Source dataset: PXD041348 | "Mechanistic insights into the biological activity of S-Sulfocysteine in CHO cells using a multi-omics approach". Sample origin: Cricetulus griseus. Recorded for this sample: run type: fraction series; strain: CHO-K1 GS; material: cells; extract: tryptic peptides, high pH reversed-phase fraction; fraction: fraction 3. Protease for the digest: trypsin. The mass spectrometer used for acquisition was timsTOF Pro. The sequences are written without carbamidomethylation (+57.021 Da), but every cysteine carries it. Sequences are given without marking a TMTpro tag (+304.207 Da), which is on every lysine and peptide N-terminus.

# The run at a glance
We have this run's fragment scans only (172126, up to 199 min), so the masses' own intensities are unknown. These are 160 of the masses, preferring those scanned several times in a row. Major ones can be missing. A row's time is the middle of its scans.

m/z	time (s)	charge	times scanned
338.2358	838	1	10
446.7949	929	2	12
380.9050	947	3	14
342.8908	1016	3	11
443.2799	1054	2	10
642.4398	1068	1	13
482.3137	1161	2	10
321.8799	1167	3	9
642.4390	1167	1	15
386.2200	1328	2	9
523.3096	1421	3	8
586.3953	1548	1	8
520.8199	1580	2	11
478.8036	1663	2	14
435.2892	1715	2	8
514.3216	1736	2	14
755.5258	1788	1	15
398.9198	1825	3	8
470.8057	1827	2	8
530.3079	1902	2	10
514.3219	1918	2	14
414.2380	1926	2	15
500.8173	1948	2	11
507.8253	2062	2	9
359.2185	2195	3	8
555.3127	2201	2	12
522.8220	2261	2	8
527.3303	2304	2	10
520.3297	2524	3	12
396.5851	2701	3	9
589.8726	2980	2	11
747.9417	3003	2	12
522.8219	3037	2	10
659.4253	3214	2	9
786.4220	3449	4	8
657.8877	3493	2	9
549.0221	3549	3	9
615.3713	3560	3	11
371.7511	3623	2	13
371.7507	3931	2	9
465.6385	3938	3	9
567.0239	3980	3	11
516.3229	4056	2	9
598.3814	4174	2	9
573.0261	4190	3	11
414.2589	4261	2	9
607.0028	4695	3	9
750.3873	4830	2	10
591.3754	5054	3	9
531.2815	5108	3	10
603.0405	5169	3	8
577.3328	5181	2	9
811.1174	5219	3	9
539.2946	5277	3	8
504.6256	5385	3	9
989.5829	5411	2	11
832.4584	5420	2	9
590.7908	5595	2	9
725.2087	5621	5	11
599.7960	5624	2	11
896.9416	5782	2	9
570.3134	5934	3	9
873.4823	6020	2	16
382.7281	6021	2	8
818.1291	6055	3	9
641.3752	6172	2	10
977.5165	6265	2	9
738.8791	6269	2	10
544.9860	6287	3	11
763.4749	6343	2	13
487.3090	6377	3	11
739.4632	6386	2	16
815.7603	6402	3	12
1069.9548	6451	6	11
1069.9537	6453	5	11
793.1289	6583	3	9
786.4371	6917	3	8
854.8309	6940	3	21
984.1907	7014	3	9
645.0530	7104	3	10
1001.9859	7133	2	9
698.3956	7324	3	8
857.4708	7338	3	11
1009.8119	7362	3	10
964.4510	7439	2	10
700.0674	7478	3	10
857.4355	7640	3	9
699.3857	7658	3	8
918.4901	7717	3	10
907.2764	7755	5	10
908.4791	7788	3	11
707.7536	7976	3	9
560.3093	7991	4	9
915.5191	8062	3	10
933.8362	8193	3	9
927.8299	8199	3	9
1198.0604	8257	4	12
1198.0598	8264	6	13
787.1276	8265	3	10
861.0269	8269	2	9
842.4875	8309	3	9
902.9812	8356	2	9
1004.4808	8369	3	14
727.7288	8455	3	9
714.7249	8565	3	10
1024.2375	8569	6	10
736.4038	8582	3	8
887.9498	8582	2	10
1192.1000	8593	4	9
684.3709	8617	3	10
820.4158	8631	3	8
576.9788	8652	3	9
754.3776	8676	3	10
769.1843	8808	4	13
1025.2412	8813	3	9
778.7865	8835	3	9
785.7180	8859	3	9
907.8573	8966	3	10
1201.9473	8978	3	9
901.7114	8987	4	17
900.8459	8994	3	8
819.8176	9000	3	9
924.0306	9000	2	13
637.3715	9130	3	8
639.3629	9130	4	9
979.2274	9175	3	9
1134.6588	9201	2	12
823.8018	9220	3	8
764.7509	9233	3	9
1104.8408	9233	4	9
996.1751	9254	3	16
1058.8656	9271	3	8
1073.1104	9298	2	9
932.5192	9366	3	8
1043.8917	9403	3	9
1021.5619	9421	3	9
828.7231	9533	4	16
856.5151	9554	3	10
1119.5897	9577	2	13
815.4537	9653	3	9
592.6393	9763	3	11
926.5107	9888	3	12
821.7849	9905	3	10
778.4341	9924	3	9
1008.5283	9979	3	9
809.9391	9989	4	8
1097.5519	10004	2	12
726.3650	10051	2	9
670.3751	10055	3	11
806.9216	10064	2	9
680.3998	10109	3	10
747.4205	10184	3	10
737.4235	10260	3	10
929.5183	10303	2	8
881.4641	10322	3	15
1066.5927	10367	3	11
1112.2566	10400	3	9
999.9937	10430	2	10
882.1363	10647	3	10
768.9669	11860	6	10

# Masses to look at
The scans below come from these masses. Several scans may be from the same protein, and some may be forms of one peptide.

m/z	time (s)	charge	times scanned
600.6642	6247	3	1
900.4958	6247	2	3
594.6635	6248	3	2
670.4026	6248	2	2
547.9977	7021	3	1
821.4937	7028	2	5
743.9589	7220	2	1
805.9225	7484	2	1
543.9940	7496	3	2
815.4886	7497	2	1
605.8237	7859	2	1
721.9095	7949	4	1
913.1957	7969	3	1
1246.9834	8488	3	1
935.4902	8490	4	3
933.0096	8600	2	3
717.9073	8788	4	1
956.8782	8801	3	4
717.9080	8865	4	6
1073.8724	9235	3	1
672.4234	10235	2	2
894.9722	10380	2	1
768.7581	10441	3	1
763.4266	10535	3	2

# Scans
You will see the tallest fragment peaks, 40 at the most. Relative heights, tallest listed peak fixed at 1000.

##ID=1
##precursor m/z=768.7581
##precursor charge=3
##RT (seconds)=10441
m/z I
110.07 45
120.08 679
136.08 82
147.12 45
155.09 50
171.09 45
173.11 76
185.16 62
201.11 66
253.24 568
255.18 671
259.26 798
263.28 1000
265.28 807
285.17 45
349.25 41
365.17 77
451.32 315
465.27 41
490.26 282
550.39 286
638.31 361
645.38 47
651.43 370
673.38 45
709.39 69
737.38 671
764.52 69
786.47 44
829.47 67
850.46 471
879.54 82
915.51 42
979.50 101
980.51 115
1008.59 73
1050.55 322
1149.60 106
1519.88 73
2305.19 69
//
Interpretation: ADM(ox)VIEAVFEDLTVK (high)
Annotation:
120.08	F immonium
451.32	y1
550.39	y2
638.31	b3
651.43	y3
673.38	b4-CH4SO
709.39	a4
737.38	b4
764.52	y4
786.47	b5-CH4SO
850.46	b5
879.54	y5
915.51	b6-CH4SO
979.50	b6
980.51	b6 isotope
1008.59	y6
1050.55	b7
1149.60	b8

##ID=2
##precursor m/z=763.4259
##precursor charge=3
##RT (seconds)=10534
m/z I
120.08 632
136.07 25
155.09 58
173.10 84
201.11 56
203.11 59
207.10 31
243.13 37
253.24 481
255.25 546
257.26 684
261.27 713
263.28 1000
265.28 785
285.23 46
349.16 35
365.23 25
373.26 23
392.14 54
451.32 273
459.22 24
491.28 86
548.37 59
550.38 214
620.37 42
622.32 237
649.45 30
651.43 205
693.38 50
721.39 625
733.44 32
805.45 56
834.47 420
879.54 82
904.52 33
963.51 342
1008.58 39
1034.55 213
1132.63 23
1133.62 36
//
Compared with scan 1, the neutral mass is about 16.00 Da lighter. Shared peaks include scan 1's y1, y2, y3, y5 and y6. Shifted by that mass: scan 1's b3 to 622.32, b4 to 721.39, b5 to 834.47, b6 to 963.51, b7 to 1034.55.
Interpretation: ADMVIEAVFEDLTVK (high)
Annotation:
120.08	F immonium
392.14	internal-FED
451.32	y1
491.28	b2
550.38	y2
622.32	b3
651.43	y3
721.39	b4
834.47	b5
879.54	y5
963.51	b6
1008.58	y6
1034.55	b7
1133.62	b8

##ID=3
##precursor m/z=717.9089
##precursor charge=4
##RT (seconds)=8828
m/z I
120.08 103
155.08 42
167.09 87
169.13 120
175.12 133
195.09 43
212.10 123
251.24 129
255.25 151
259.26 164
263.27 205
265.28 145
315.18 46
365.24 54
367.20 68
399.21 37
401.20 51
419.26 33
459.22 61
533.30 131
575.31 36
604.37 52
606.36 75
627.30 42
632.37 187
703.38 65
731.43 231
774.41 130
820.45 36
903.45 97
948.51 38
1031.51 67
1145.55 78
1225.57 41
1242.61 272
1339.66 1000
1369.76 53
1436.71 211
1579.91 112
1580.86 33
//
Interpretation: MGLVDQLVEPLGPGVKPPEER (fairly high)
Annotation:
175.12	y1
606.36	b3
627.30	y5
820.45	b5
948.51	b6
1369.76	y10
1579.91	y12

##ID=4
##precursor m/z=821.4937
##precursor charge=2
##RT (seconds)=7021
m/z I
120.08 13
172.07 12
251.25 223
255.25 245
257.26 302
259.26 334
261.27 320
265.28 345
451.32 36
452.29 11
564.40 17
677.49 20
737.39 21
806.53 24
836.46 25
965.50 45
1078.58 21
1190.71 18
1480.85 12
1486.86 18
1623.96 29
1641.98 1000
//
Interpretation: FGGGNVELLK (fairly high)
Annotation:
120.08	F immonium
451.32	y1
452.29	b1
564.40	y2
677.49	y3
737.39	b5
806.53	y4
836.46	b6
965.50	b7
1078.58	b8
1190.71	y9
1641.98	prec

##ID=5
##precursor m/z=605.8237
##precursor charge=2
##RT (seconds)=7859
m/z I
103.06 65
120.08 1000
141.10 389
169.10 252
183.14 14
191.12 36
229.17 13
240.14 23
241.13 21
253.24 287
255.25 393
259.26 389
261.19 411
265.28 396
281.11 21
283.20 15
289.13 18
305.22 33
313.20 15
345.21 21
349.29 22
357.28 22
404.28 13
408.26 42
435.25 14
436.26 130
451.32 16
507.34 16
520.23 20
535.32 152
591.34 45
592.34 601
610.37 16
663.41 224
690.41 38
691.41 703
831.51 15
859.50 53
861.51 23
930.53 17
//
Interpretation: MVGVPAAFD (high)
Annotation:
120.08	F immonium
141.10	internal-PA-CO
169.10	internal-PA
281.11	y2
305.22	tag ion
408.26	a1
436.26	b1
507.34	a2
520.23	y5
535.32	b2
592.34	b3
663.41	a4
691.41	b4
831.51	a6
859.50	b6
930.53	b7

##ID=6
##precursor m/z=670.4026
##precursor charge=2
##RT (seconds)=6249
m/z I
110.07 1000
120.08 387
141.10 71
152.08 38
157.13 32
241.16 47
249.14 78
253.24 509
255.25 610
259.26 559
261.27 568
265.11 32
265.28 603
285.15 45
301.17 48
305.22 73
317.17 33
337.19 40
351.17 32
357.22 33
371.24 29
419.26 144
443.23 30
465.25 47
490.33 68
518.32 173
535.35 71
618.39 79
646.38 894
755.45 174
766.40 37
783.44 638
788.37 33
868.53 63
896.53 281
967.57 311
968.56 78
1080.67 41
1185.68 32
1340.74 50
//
Interpretation: NVQHLAILGA (high)
Annotation:
110.07	H immonium
305.22	tag ion
419.26	b1
490.33	a2
518.32	b2
618.39	a3
646.38	b3
755.45	a4
783.44	b4
868.53	a5
896.53	b5
967.57	b6

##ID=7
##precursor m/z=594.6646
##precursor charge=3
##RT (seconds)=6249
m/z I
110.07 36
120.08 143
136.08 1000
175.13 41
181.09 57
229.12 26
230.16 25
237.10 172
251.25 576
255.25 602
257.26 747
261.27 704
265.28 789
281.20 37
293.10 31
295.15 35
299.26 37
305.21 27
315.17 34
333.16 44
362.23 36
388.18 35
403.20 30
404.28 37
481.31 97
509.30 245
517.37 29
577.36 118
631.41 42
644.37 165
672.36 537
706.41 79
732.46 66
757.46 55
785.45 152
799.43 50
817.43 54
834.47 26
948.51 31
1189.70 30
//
Interpretation: GFYIYQEGS(-h2o)K (medium); GFYIYQE(-h2o)GSK (very low)
The fragments leave the site open.
Annotation (top candidate):
120.08	F immonium
136.08	Y immonium
305.21	tag ion
362.23	b1
481.31	a2
509.30	b2
577.36	y3
644.37	a3
672.36	b3
706.41	y4
757.46	a4
785.45	b4
817.43	y5-NH3
834.47	y5
948.51	b5

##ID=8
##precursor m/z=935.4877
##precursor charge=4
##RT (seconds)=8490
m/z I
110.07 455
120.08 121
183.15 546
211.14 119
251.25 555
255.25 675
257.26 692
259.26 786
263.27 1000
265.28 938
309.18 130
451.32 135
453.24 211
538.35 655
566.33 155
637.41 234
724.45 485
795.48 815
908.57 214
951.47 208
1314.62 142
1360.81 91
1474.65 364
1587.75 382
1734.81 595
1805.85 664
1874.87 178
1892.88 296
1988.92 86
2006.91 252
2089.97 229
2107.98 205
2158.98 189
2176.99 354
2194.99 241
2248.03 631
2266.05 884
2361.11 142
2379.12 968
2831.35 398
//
Interpretation: EVEGMTPEHCIFASNTSALPINQIASVSK (high)
Annotation:
110.07	H immonium
120.08	F immonium
183.15	internal-LP-CO
211.14	internal-LP
451.32	y1
453.24	internal-PINQ
538.35	y2
566.33	internal-PINQI
637.41	y3
724.45	y4
795.48	y5
908.57	y6
951.47	b6
1314.62	b9
1360.81	y10
1474.65	b10
1587.75	b11
1734.81	b12
1805.85	b13
1874.87	b14-H2O
1892.88	b14
1988.92	b15-H2O
2006.91	b15
2089.97	b16-H2O
2107.98	b16
2176.99	b17-H2O
2194.99	b17
2248.03	b18-H2O
2266.05	b18
2361.11	b19-H2O
2379.12	b19
2831.35	b23

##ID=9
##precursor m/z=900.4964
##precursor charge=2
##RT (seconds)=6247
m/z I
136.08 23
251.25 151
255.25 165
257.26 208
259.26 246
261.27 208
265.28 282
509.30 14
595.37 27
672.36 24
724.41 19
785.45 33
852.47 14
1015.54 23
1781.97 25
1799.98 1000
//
Interpretation: GFYIYQEGSK (fairly high)
Annotation:
136.08	Y immonium
509.30	b2
595.37	y3
672.36	b3
724.41	y4
785.45	b4
852.47	y5
1015.54	y6
1799.98	prec

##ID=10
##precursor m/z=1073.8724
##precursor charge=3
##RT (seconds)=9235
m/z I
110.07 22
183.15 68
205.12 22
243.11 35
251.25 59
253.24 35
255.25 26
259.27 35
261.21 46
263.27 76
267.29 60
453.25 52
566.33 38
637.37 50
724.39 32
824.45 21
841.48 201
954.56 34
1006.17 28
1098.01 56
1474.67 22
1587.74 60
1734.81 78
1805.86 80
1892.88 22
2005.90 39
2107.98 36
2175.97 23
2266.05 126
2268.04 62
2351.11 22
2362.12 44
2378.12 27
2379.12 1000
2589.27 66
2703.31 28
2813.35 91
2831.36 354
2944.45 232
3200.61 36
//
Relative to scan 8, the neutral mass is about 519.33 Da lighter. Recurring here: that scan's b11, b12, b13, b14, b16, b18, b19 and b23. Moved by the same mass: that scan's y4 to 205.12 (y2 here), y10 to 841.48 (y8 here).
Interpretation: EVEGMTPEHCIFASNTSALPINQIASV (high)
Annotation:
110.07	H immonium
205.12	y2
243.11	internal-NQ
453.25	internal-PINQ
566.33	internal-PINQI
637.37	internal-PINQIA
824.45	y8-NH3
841.48	y8
954.56	y9
1098.01	b17 2+
1474.67	b10
1587.74	b11
1734.81	b12
1805.86	b13
1892.88	b14
2107.98	b16
2266.05	b18
2362.12	b19-NH3
2379.12	b19
2589.27	b21
2703.31	b22
2813.35	b23-H2O
2831.36	b23
2944.45	b24

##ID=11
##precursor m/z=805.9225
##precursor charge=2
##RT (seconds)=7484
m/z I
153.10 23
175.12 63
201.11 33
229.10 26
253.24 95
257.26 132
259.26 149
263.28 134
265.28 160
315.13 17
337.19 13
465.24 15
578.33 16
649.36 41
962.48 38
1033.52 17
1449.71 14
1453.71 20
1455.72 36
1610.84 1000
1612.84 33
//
Interpretation: CLAPMMSEVIR (fairly high)
Annotation:
175.12	y1
465.24	b1
578.33	b2
649.36	b3
962.48	y8
1033.52	y9
1610.84	prec

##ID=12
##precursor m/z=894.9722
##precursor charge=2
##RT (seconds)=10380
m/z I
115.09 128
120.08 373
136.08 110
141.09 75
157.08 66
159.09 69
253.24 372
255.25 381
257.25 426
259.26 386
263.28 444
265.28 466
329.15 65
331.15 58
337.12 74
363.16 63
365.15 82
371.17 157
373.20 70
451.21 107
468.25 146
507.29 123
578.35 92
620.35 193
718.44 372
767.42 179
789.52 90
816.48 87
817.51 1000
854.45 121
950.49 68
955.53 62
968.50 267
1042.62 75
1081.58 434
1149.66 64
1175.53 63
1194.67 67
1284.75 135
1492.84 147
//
Interpretation: DSIFSNLIGQLDY (high)
Annotation:
120.08	F immonium
136.08	Y immonium
620.35	b3
767.42	b4
854.45	b5
950.49	b6-H2O
968.50	b6
1081.58	b7
1194.67	b8
1492.84	b11

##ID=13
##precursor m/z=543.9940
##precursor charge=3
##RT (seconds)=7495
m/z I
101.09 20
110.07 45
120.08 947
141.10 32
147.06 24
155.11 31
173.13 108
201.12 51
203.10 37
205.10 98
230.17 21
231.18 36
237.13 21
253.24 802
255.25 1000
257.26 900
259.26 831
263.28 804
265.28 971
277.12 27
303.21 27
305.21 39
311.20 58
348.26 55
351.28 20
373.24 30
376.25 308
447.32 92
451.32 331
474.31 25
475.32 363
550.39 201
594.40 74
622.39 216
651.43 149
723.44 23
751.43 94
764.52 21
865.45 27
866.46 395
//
Relative to scan 2, the neutral mass is about 658.30 Da lighter. The peaks in common include scan 2's y1, y2 and y3. Shifted by that mass: that scan's b7 to 376.25 (b1 here), b8 to 475.32 (b2 here).
Interpretation: AVFEDLTVK (high)
Annotation:
120.08	F immonium
305.21	tag ion
348.26	a1
376.25	b1
447.32	a2
451.32	y1
475.32	b2
550.39	y2
594.40	a3
622.39	b3
651.43	y3
723.44	a4
751.43	b4
764.52	y4
866.46	b5

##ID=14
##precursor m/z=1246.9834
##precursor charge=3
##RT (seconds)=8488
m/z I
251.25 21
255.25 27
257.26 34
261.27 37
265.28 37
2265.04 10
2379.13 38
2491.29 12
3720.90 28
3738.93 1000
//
Interpretation: EVEGMTPEHCIFASNTSALPINQIASVSK (low)
Annotation:
2379.13	b19
3738.93	prec

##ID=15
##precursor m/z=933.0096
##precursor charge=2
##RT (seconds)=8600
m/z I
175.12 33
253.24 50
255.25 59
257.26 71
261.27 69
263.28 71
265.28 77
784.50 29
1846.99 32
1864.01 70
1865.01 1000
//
Interpretation: SLNSEMDGILVNLR (low)
Annotation:
175.12	y1
784.50	y7
1865.01	prec

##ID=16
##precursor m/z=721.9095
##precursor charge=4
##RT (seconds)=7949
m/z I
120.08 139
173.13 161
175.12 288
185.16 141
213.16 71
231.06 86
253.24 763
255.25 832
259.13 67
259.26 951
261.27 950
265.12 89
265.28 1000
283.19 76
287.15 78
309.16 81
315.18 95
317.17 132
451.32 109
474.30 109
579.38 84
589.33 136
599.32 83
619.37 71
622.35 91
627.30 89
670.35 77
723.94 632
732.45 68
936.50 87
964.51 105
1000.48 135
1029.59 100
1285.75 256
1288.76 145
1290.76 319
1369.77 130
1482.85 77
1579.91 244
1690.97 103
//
Against scan 3, this peptide measures about 16.00 Da heavier. Recurring here: scan 3's y1, y5, y10 and y12. Moved by the same mass: that scan's b3 to 622.35, b6 to 964.51.
Interpretation: M(ox)GLVDQLVEPLGPGVKPPEER (fairly high)
Annotation:
175.12	y1
622.35	b3
627.30	y5
964.51	b6
1369.77	y10
1482.85	y11
1579.91	y12

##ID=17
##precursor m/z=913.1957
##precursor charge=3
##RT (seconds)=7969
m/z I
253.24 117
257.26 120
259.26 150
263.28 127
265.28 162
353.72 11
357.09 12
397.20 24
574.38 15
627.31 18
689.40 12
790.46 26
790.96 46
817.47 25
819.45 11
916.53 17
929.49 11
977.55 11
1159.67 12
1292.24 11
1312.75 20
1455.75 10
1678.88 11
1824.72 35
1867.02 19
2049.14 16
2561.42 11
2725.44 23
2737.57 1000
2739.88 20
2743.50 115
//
Compared with scan 3, the neutral mass is about 131.04 Da lighter. Recurring here: that scan's y5. Shifted by that mass: scan 3's b5 to 689.40 (b4 here), b6 to 817.47 (b5 here).
Interpretation: GLVDQLVEPLGPGVKPPEER (fairly high)
Annotation:
574.38	b3
627.31	y5
689.40	b4
790.46	y12 2+
790.96	y12 2+ isotope
817.47	b5
1312.75	y9
2049.14	y16
2737.57	prec

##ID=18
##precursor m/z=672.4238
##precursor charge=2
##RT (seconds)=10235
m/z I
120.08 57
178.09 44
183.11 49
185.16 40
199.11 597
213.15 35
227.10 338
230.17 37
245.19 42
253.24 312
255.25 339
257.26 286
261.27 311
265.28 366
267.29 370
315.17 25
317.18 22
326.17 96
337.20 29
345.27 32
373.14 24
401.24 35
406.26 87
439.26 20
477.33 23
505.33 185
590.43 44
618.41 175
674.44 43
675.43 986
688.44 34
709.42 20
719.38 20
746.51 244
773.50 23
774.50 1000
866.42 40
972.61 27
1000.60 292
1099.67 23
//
Interpretation: TVLGVPEVLL (high)
Annotation:
199.11	internal-PE-CO
227.10	internal-PE
245.19	y2
326.17	internal-VPE
406.26	b1
439.26	internal-PEVL
477.33	a2
505.33	b2
618.41	b3
675.43	b4
746.51	a5
774.50	b5
972.61	a7
1000.60	b7
1099.67	b8

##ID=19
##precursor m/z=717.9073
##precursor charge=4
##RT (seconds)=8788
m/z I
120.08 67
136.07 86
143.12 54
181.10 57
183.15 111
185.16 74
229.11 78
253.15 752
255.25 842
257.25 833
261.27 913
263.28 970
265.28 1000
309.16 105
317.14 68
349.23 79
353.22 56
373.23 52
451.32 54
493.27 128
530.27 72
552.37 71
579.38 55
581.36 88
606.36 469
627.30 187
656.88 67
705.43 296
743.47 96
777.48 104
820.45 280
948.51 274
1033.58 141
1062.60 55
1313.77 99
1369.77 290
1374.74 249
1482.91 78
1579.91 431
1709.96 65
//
The same precursor as scan 3. Recurring here: scan 3's b3, b5, b6, y5, y10 and y12.
Interpretation: MGLVDQLVEPLGPGVKPPEER (fairly high)
Annotation:
493.27	b2
606.36	b3
627.30	y5
656.88	y9 2+
705.43	b4
820.45	b5
948.51	b6
1369.77	y10
1579.91	y12

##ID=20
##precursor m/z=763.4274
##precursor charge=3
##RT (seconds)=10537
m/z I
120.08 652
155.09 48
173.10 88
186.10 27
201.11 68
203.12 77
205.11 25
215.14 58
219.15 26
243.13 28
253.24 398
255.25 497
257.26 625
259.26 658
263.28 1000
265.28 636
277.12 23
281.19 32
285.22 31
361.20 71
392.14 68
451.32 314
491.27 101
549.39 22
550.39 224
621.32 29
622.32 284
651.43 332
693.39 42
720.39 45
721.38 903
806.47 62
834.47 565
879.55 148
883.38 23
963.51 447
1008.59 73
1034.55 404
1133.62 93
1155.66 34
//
The same precursor as scan 2 and at about the same time. Recurring here: that scan's b6, b7, b8, y1, y2, y3, y5 and y6.
Interpretation: ADMVIEAVFEDLTVK (high)
Annotation:
120.08	F immonium
215.14	internal-LT
243.13	internal-IE
392.14	internal-FED
451.32	y1
491.27	b2
550.39	y2
622.32	b3
651.43	y3
693.39	a4
721.38	b4
834.47	b5
879.55	y5
963.51	b6
1008.59	y6
1034.55	b7
1133.62	b8
1155.66	y7

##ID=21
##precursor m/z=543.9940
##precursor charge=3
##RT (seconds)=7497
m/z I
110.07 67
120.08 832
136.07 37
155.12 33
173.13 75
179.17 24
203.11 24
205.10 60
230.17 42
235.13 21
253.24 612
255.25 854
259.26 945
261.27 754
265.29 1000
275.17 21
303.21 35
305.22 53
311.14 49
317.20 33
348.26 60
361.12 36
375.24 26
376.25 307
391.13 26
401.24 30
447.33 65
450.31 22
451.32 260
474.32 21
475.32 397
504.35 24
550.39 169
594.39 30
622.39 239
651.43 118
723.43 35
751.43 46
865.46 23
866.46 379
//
The same precursor as scan 13 and at about the same time. Shared peaks include that scan's b1, b2, b3, b4, b5, y1, y2 and y3.
Interpretation: AVFEDLTVK (high)
Annotation:
120.08	F immonium
348.26	a1
376.25	b1
447.33	a2
451.32	y1
475.32	b2
550.39	y2
594.39	a3
622.39	b3
651.43	y3
723.43	a4
751.43	b4
866.46	b5

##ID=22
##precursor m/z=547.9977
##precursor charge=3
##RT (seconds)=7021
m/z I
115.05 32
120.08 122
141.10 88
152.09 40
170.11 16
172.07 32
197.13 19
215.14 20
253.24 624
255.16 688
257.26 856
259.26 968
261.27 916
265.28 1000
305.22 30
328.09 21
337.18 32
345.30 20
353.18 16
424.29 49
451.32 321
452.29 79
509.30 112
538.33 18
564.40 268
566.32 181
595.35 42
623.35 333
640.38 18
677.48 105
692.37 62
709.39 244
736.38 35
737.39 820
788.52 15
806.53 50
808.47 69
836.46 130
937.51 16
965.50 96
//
Same neutral mass as scan 4, in a different charge state and at about the same time. Recurring here: that scan's b5, b6, b7, y1, y2, y3 and y4.
Interpretation: FGGGNVELLK (high)
Annotation:
120.08	F immonium
172.07	internal-GGG
424.29	a1
451.32	y1
509.30	b2
538.33	a3
564.40	y2
566.32	b3
595.35	a4
623.35	b4
677.48	y3
709.39	a5
737.39	b5
788.52	y4-H2O
806.53	y4
808.47	a6
836.46	b6
965.50	b7

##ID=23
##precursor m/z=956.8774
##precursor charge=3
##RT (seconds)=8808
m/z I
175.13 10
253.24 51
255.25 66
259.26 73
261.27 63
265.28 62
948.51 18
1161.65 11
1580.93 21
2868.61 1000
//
Interpretation: MGLVDQLVEPLGPGVKPPEER (low)
Annotation:
948.51	b6
2868.61	prec

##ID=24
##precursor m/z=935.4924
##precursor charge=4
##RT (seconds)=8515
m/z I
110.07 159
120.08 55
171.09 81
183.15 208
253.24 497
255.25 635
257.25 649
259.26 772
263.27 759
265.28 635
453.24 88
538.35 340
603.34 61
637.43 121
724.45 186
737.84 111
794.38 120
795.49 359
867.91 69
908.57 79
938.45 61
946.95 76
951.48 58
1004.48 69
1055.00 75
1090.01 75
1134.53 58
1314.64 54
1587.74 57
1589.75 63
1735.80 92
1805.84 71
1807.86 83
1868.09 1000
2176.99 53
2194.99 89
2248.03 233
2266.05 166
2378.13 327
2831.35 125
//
Same precursor as scan 8 and at about the same time. The peaks in common include scan 8's b13, b17, b18, b23, y2, y4, y5 and y6.
Interpretation: EVEGMTPEHCIFASNTSALPINQIASVSK (high)
Annotation:
110.07	H immonium
120.08	F immonium
453.24	internal-PINQ
538.35	y2
637.43	y3
724.45	y4
737.84	b10 2+
794.38	b11 2+
795.49	y5
867.91	b12 2+
908.57	y6
946.95	b14 2+
951.48	b6
1314.64	b9
1587.74	b11
1805.84	b13
2176.99	b17-H2O
2194.99	b17
2248.03	b18-H2O
2266.05	b18
2831.35	b23

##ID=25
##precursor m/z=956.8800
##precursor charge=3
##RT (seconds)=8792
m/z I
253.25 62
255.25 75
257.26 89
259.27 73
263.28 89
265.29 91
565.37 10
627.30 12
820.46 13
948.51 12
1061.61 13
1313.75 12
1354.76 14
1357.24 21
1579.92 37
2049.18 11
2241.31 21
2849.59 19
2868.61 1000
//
The same neutral mass as scan 3, in a different charge state. Shared peaks include scan 3's b5, b6, y5 and y12.
Interpretation: MGLVDQLVEPLGPGVKPPEER (fairly high)
Annotation:
627.30	y5
820.46	b5
948.51	b6
1061.61	b7
1579.92	y12
2049.18	y16
2868.61	prec

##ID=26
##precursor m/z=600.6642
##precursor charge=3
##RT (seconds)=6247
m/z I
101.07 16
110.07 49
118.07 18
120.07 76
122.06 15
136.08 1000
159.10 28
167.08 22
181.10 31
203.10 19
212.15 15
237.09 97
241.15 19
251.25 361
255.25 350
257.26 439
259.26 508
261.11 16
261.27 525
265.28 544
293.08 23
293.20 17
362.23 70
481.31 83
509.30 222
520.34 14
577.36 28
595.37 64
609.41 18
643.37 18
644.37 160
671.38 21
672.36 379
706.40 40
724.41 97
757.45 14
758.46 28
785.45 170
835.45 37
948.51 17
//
The same neutral mass as scan 9, in a different charge state and at about the same time. The peaks in common include that scan's b2, b3, b4, y3 and y4.
Interpretation: GFYIYQEGSK (high)
Annotation:
101.07	Q immonium
136.08	Y immonium
362.23	b1
481.31	a2
509.30	b2
520.34	y2-H2O
577.36	y3-H2O
595.37	y3
644.37	a3
672.36	b3
706.40	y4-H2O
724.41	y4
757.45	a4
785.45	b4
835.45	y5-NH3
948.51	b5

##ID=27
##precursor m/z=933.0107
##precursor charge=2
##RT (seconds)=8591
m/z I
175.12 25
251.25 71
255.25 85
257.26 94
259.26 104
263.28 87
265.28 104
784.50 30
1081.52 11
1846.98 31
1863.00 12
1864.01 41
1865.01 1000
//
Interpretation: SLNSEMDGILVNLR (low)
Annotation:
175.12	y1
784.50	y7
1081.52	b7
1865.01	prec

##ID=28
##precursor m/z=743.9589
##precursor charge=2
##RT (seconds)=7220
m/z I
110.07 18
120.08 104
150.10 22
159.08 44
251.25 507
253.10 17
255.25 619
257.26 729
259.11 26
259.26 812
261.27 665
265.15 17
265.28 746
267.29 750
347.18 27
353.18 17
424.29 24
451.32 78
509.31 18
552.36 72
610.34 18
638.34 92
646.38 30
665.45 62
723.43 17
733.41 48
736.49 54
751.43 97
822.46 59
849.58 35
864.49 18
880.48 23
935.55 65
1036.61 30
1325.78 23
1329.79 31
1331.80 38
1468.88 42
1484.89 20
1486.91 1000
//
Interpretation: FGELALTK (fairly high)
Annotation:
120.08	F immonium
424.29	a1
451.32	y1
509.31	b2
552.36	y2
610.34	a3
638.34	b3
665.45	y3
723.43	a4
733.41	b4-H2O
736.49	y4
751.43	b4
822.46	b5
849.58	y5
935.55	b6
1036.61	b7
1486.91	prec

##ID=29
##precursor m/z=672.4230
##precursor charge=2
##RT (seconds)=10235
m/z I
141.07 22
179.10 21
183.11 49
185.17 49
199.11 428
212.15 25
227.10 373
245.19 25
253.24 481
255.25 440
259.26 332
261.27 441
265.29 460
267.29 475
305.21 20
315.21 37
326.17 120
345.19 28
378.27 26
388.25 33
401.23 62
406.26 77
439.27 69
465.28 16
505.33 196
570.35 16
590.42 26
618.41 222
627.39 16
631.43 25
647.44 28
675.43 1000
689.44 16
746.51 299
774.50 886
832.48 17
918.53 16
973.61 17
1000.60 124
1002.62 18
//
Same precursor as scan 18 and at about the same time. Shared peaks include that scan's b1, b2, b3, b4, b5, b7 and y2.
Interpretation: TVLGVPEVLL (high)
Annotation:
245.19	y2
305.21	tag ion
326.17	internal-VPE
378.27	a1
406.26	b1
505.33	b2
570.35	y5
590.42	a3
618.41	b3
647.44	a4
675.43	b4
746.51	a5
774.50	b5
1000.60	b7

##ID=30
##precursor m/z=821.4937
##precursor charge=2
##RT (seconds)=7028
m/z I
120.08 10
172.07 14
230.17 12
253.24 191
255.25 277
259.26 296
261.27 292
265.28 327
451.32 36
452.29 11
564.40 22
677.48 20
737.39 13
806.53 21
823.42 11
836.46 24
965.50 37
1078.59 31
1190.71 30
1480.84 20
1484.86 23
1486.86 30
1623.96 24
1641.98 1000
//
Same precursor as scan 4 and at about the same time. The peaks in common include scan 4's b6, b7, b8, y1, y2, y3, y4 and y9.
Interpretation: FGGGNVELLK (fairly high)
Annotation:
120.08	F immonium
451.32	y1
452.29	b1
564.40	y2
677.48	y3
737.39	b5
806.53	y4
836.46	b6
965.50	b7
1078.59	b8
1190.71	y9
1641.98	prec

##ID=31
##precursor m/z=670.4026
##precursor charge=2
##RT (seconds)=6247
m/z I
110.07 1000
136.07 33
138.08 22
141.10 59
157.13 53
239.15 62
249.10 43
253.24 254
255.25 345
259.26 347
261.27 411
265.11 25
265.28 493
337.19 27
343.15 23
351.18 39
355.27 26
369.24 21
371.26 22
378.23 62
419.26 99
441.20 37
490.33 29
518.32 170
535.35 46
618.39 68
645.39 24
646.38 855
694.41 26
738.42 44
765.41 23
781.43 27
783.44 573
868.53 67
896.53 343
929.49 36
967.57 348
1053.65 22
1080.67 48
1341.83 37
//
Same precursor as scan 6 and at about the same time. Recurring here: that scan's b1, b2, b3, b4, b5 and b6.
Interpretation: NVQHLAILGA (high)
Annotation:
110.07	H immonium
419.26	b1
490.33	a2
518.32	b2
618.39	a3
646.38	b3
694.41	y7
783.44	b4
868.53	a5
896.53	b5
967.57	b6

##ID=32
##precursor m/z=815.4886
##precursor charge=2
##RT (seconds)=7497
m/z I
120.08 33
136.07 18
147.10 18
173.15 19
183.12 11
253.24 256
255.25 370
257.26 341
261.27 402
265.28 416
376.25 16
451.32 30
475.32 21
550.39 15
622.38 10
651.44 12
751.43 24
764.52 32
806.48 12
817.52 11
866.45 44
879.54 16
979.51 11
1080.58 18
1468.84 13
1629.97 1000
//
The same neutral mass as scan 13, at another charge and at about the same time. Shared peaks include that scan's b2, b3, b4, b5, y1, y2, y3 and y4.
Interpretation: AVFEDLTVK (fairly high)
Annotation:
120.08	F immonium
376.25	b1
451.32	y1
475.32	b2
550.39	y2
622.38	b3
651.44	y3
751.43	b4
764.52	y4
806.48	prec-H2O 2+
866.45	b5
879.54	y5
1080.58	b7
1629.97	prec

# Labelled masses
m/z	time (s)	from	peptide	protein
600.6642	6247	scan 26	GFYIYQEGSK	Hadha
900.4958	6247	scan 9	GFYIYQEGSK	Hadha
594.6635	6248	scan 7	GFYIYQEGS(-h2o)K (site uncertain)	Hadha
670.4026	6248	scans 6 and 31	NVQHLAILGA	Hadha
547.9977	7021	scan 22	FGGGNVELLK	Hadha
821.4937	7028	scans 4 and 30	FGGGNVELLK	Hadha
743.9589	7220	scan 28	FGELALTK	Hadha
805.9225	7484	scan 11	CLAPMMSEVIR	Hadha
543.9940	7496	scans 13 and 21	AVFEDLTVK	Hadha
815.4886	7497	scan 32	AVFEDLTVK	Hadha
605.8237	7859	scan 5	MVGVPAAFD	Hadha
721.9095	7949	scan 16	M(ox)GLVDQLVEPLGPGVKPPEER	Hadha
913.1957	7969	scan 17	GLVDQLVEPLGPGVKPPEER	Hadha
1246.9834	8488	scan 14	EVEGMTPEHCIFASNTSALPINQIASVSK (uncertain)	Hadha, if the peptide is right
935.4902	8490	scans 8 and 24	EVEGMTPEHCIFASNTSALPINQIASVSK	Hadha
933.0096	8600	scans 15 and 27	SLNSEMDGILVNLR (uncertain)	Hadha, if the peptide is right
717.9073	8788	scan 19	MGLVDQLVEPLGPGVKPPEER	Hadha
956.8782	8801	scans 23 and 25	MGLVDQLVEPLGPGVKPPEER	Hadha
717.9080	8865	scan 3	MGLVDQLVEPLGPGVKPPEER	Hadha
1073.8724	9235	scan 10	EVEGMTPEHCIFASNTSALPINQIASV	Hadha
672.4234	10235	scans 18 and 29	TVLGVPEVLL	Hadha
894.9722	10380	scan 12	DSIFSNLIGQLDY	Hadha
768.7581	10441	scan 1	ADM(ox)VIEAVFEDLTVK	Hadha
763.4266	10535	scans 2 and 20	ADMVIEAVFEDLTVK	Hadha

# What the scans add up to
- Scans 1, 2, 3, 4, 5, 6, 7, 8, 9, 10, 11, 12, 13, 16, 17, 18, 19, 20, 21, 22, 24, 25, 26, 28, 29, 30, 31 and 32: 14 peptides of Trifunctional enzyme subunit alpha, mitochondrial (Hadha, G3GXQ3). These scans cover residues 167-176, 191-199, 215-235, 327-334, 360-369, 423-435, 441-455, 461-489, 550-560, 611-620 and 635-644 of its 763 residues. Scans 14, 15, 23 and 27 may belong here too.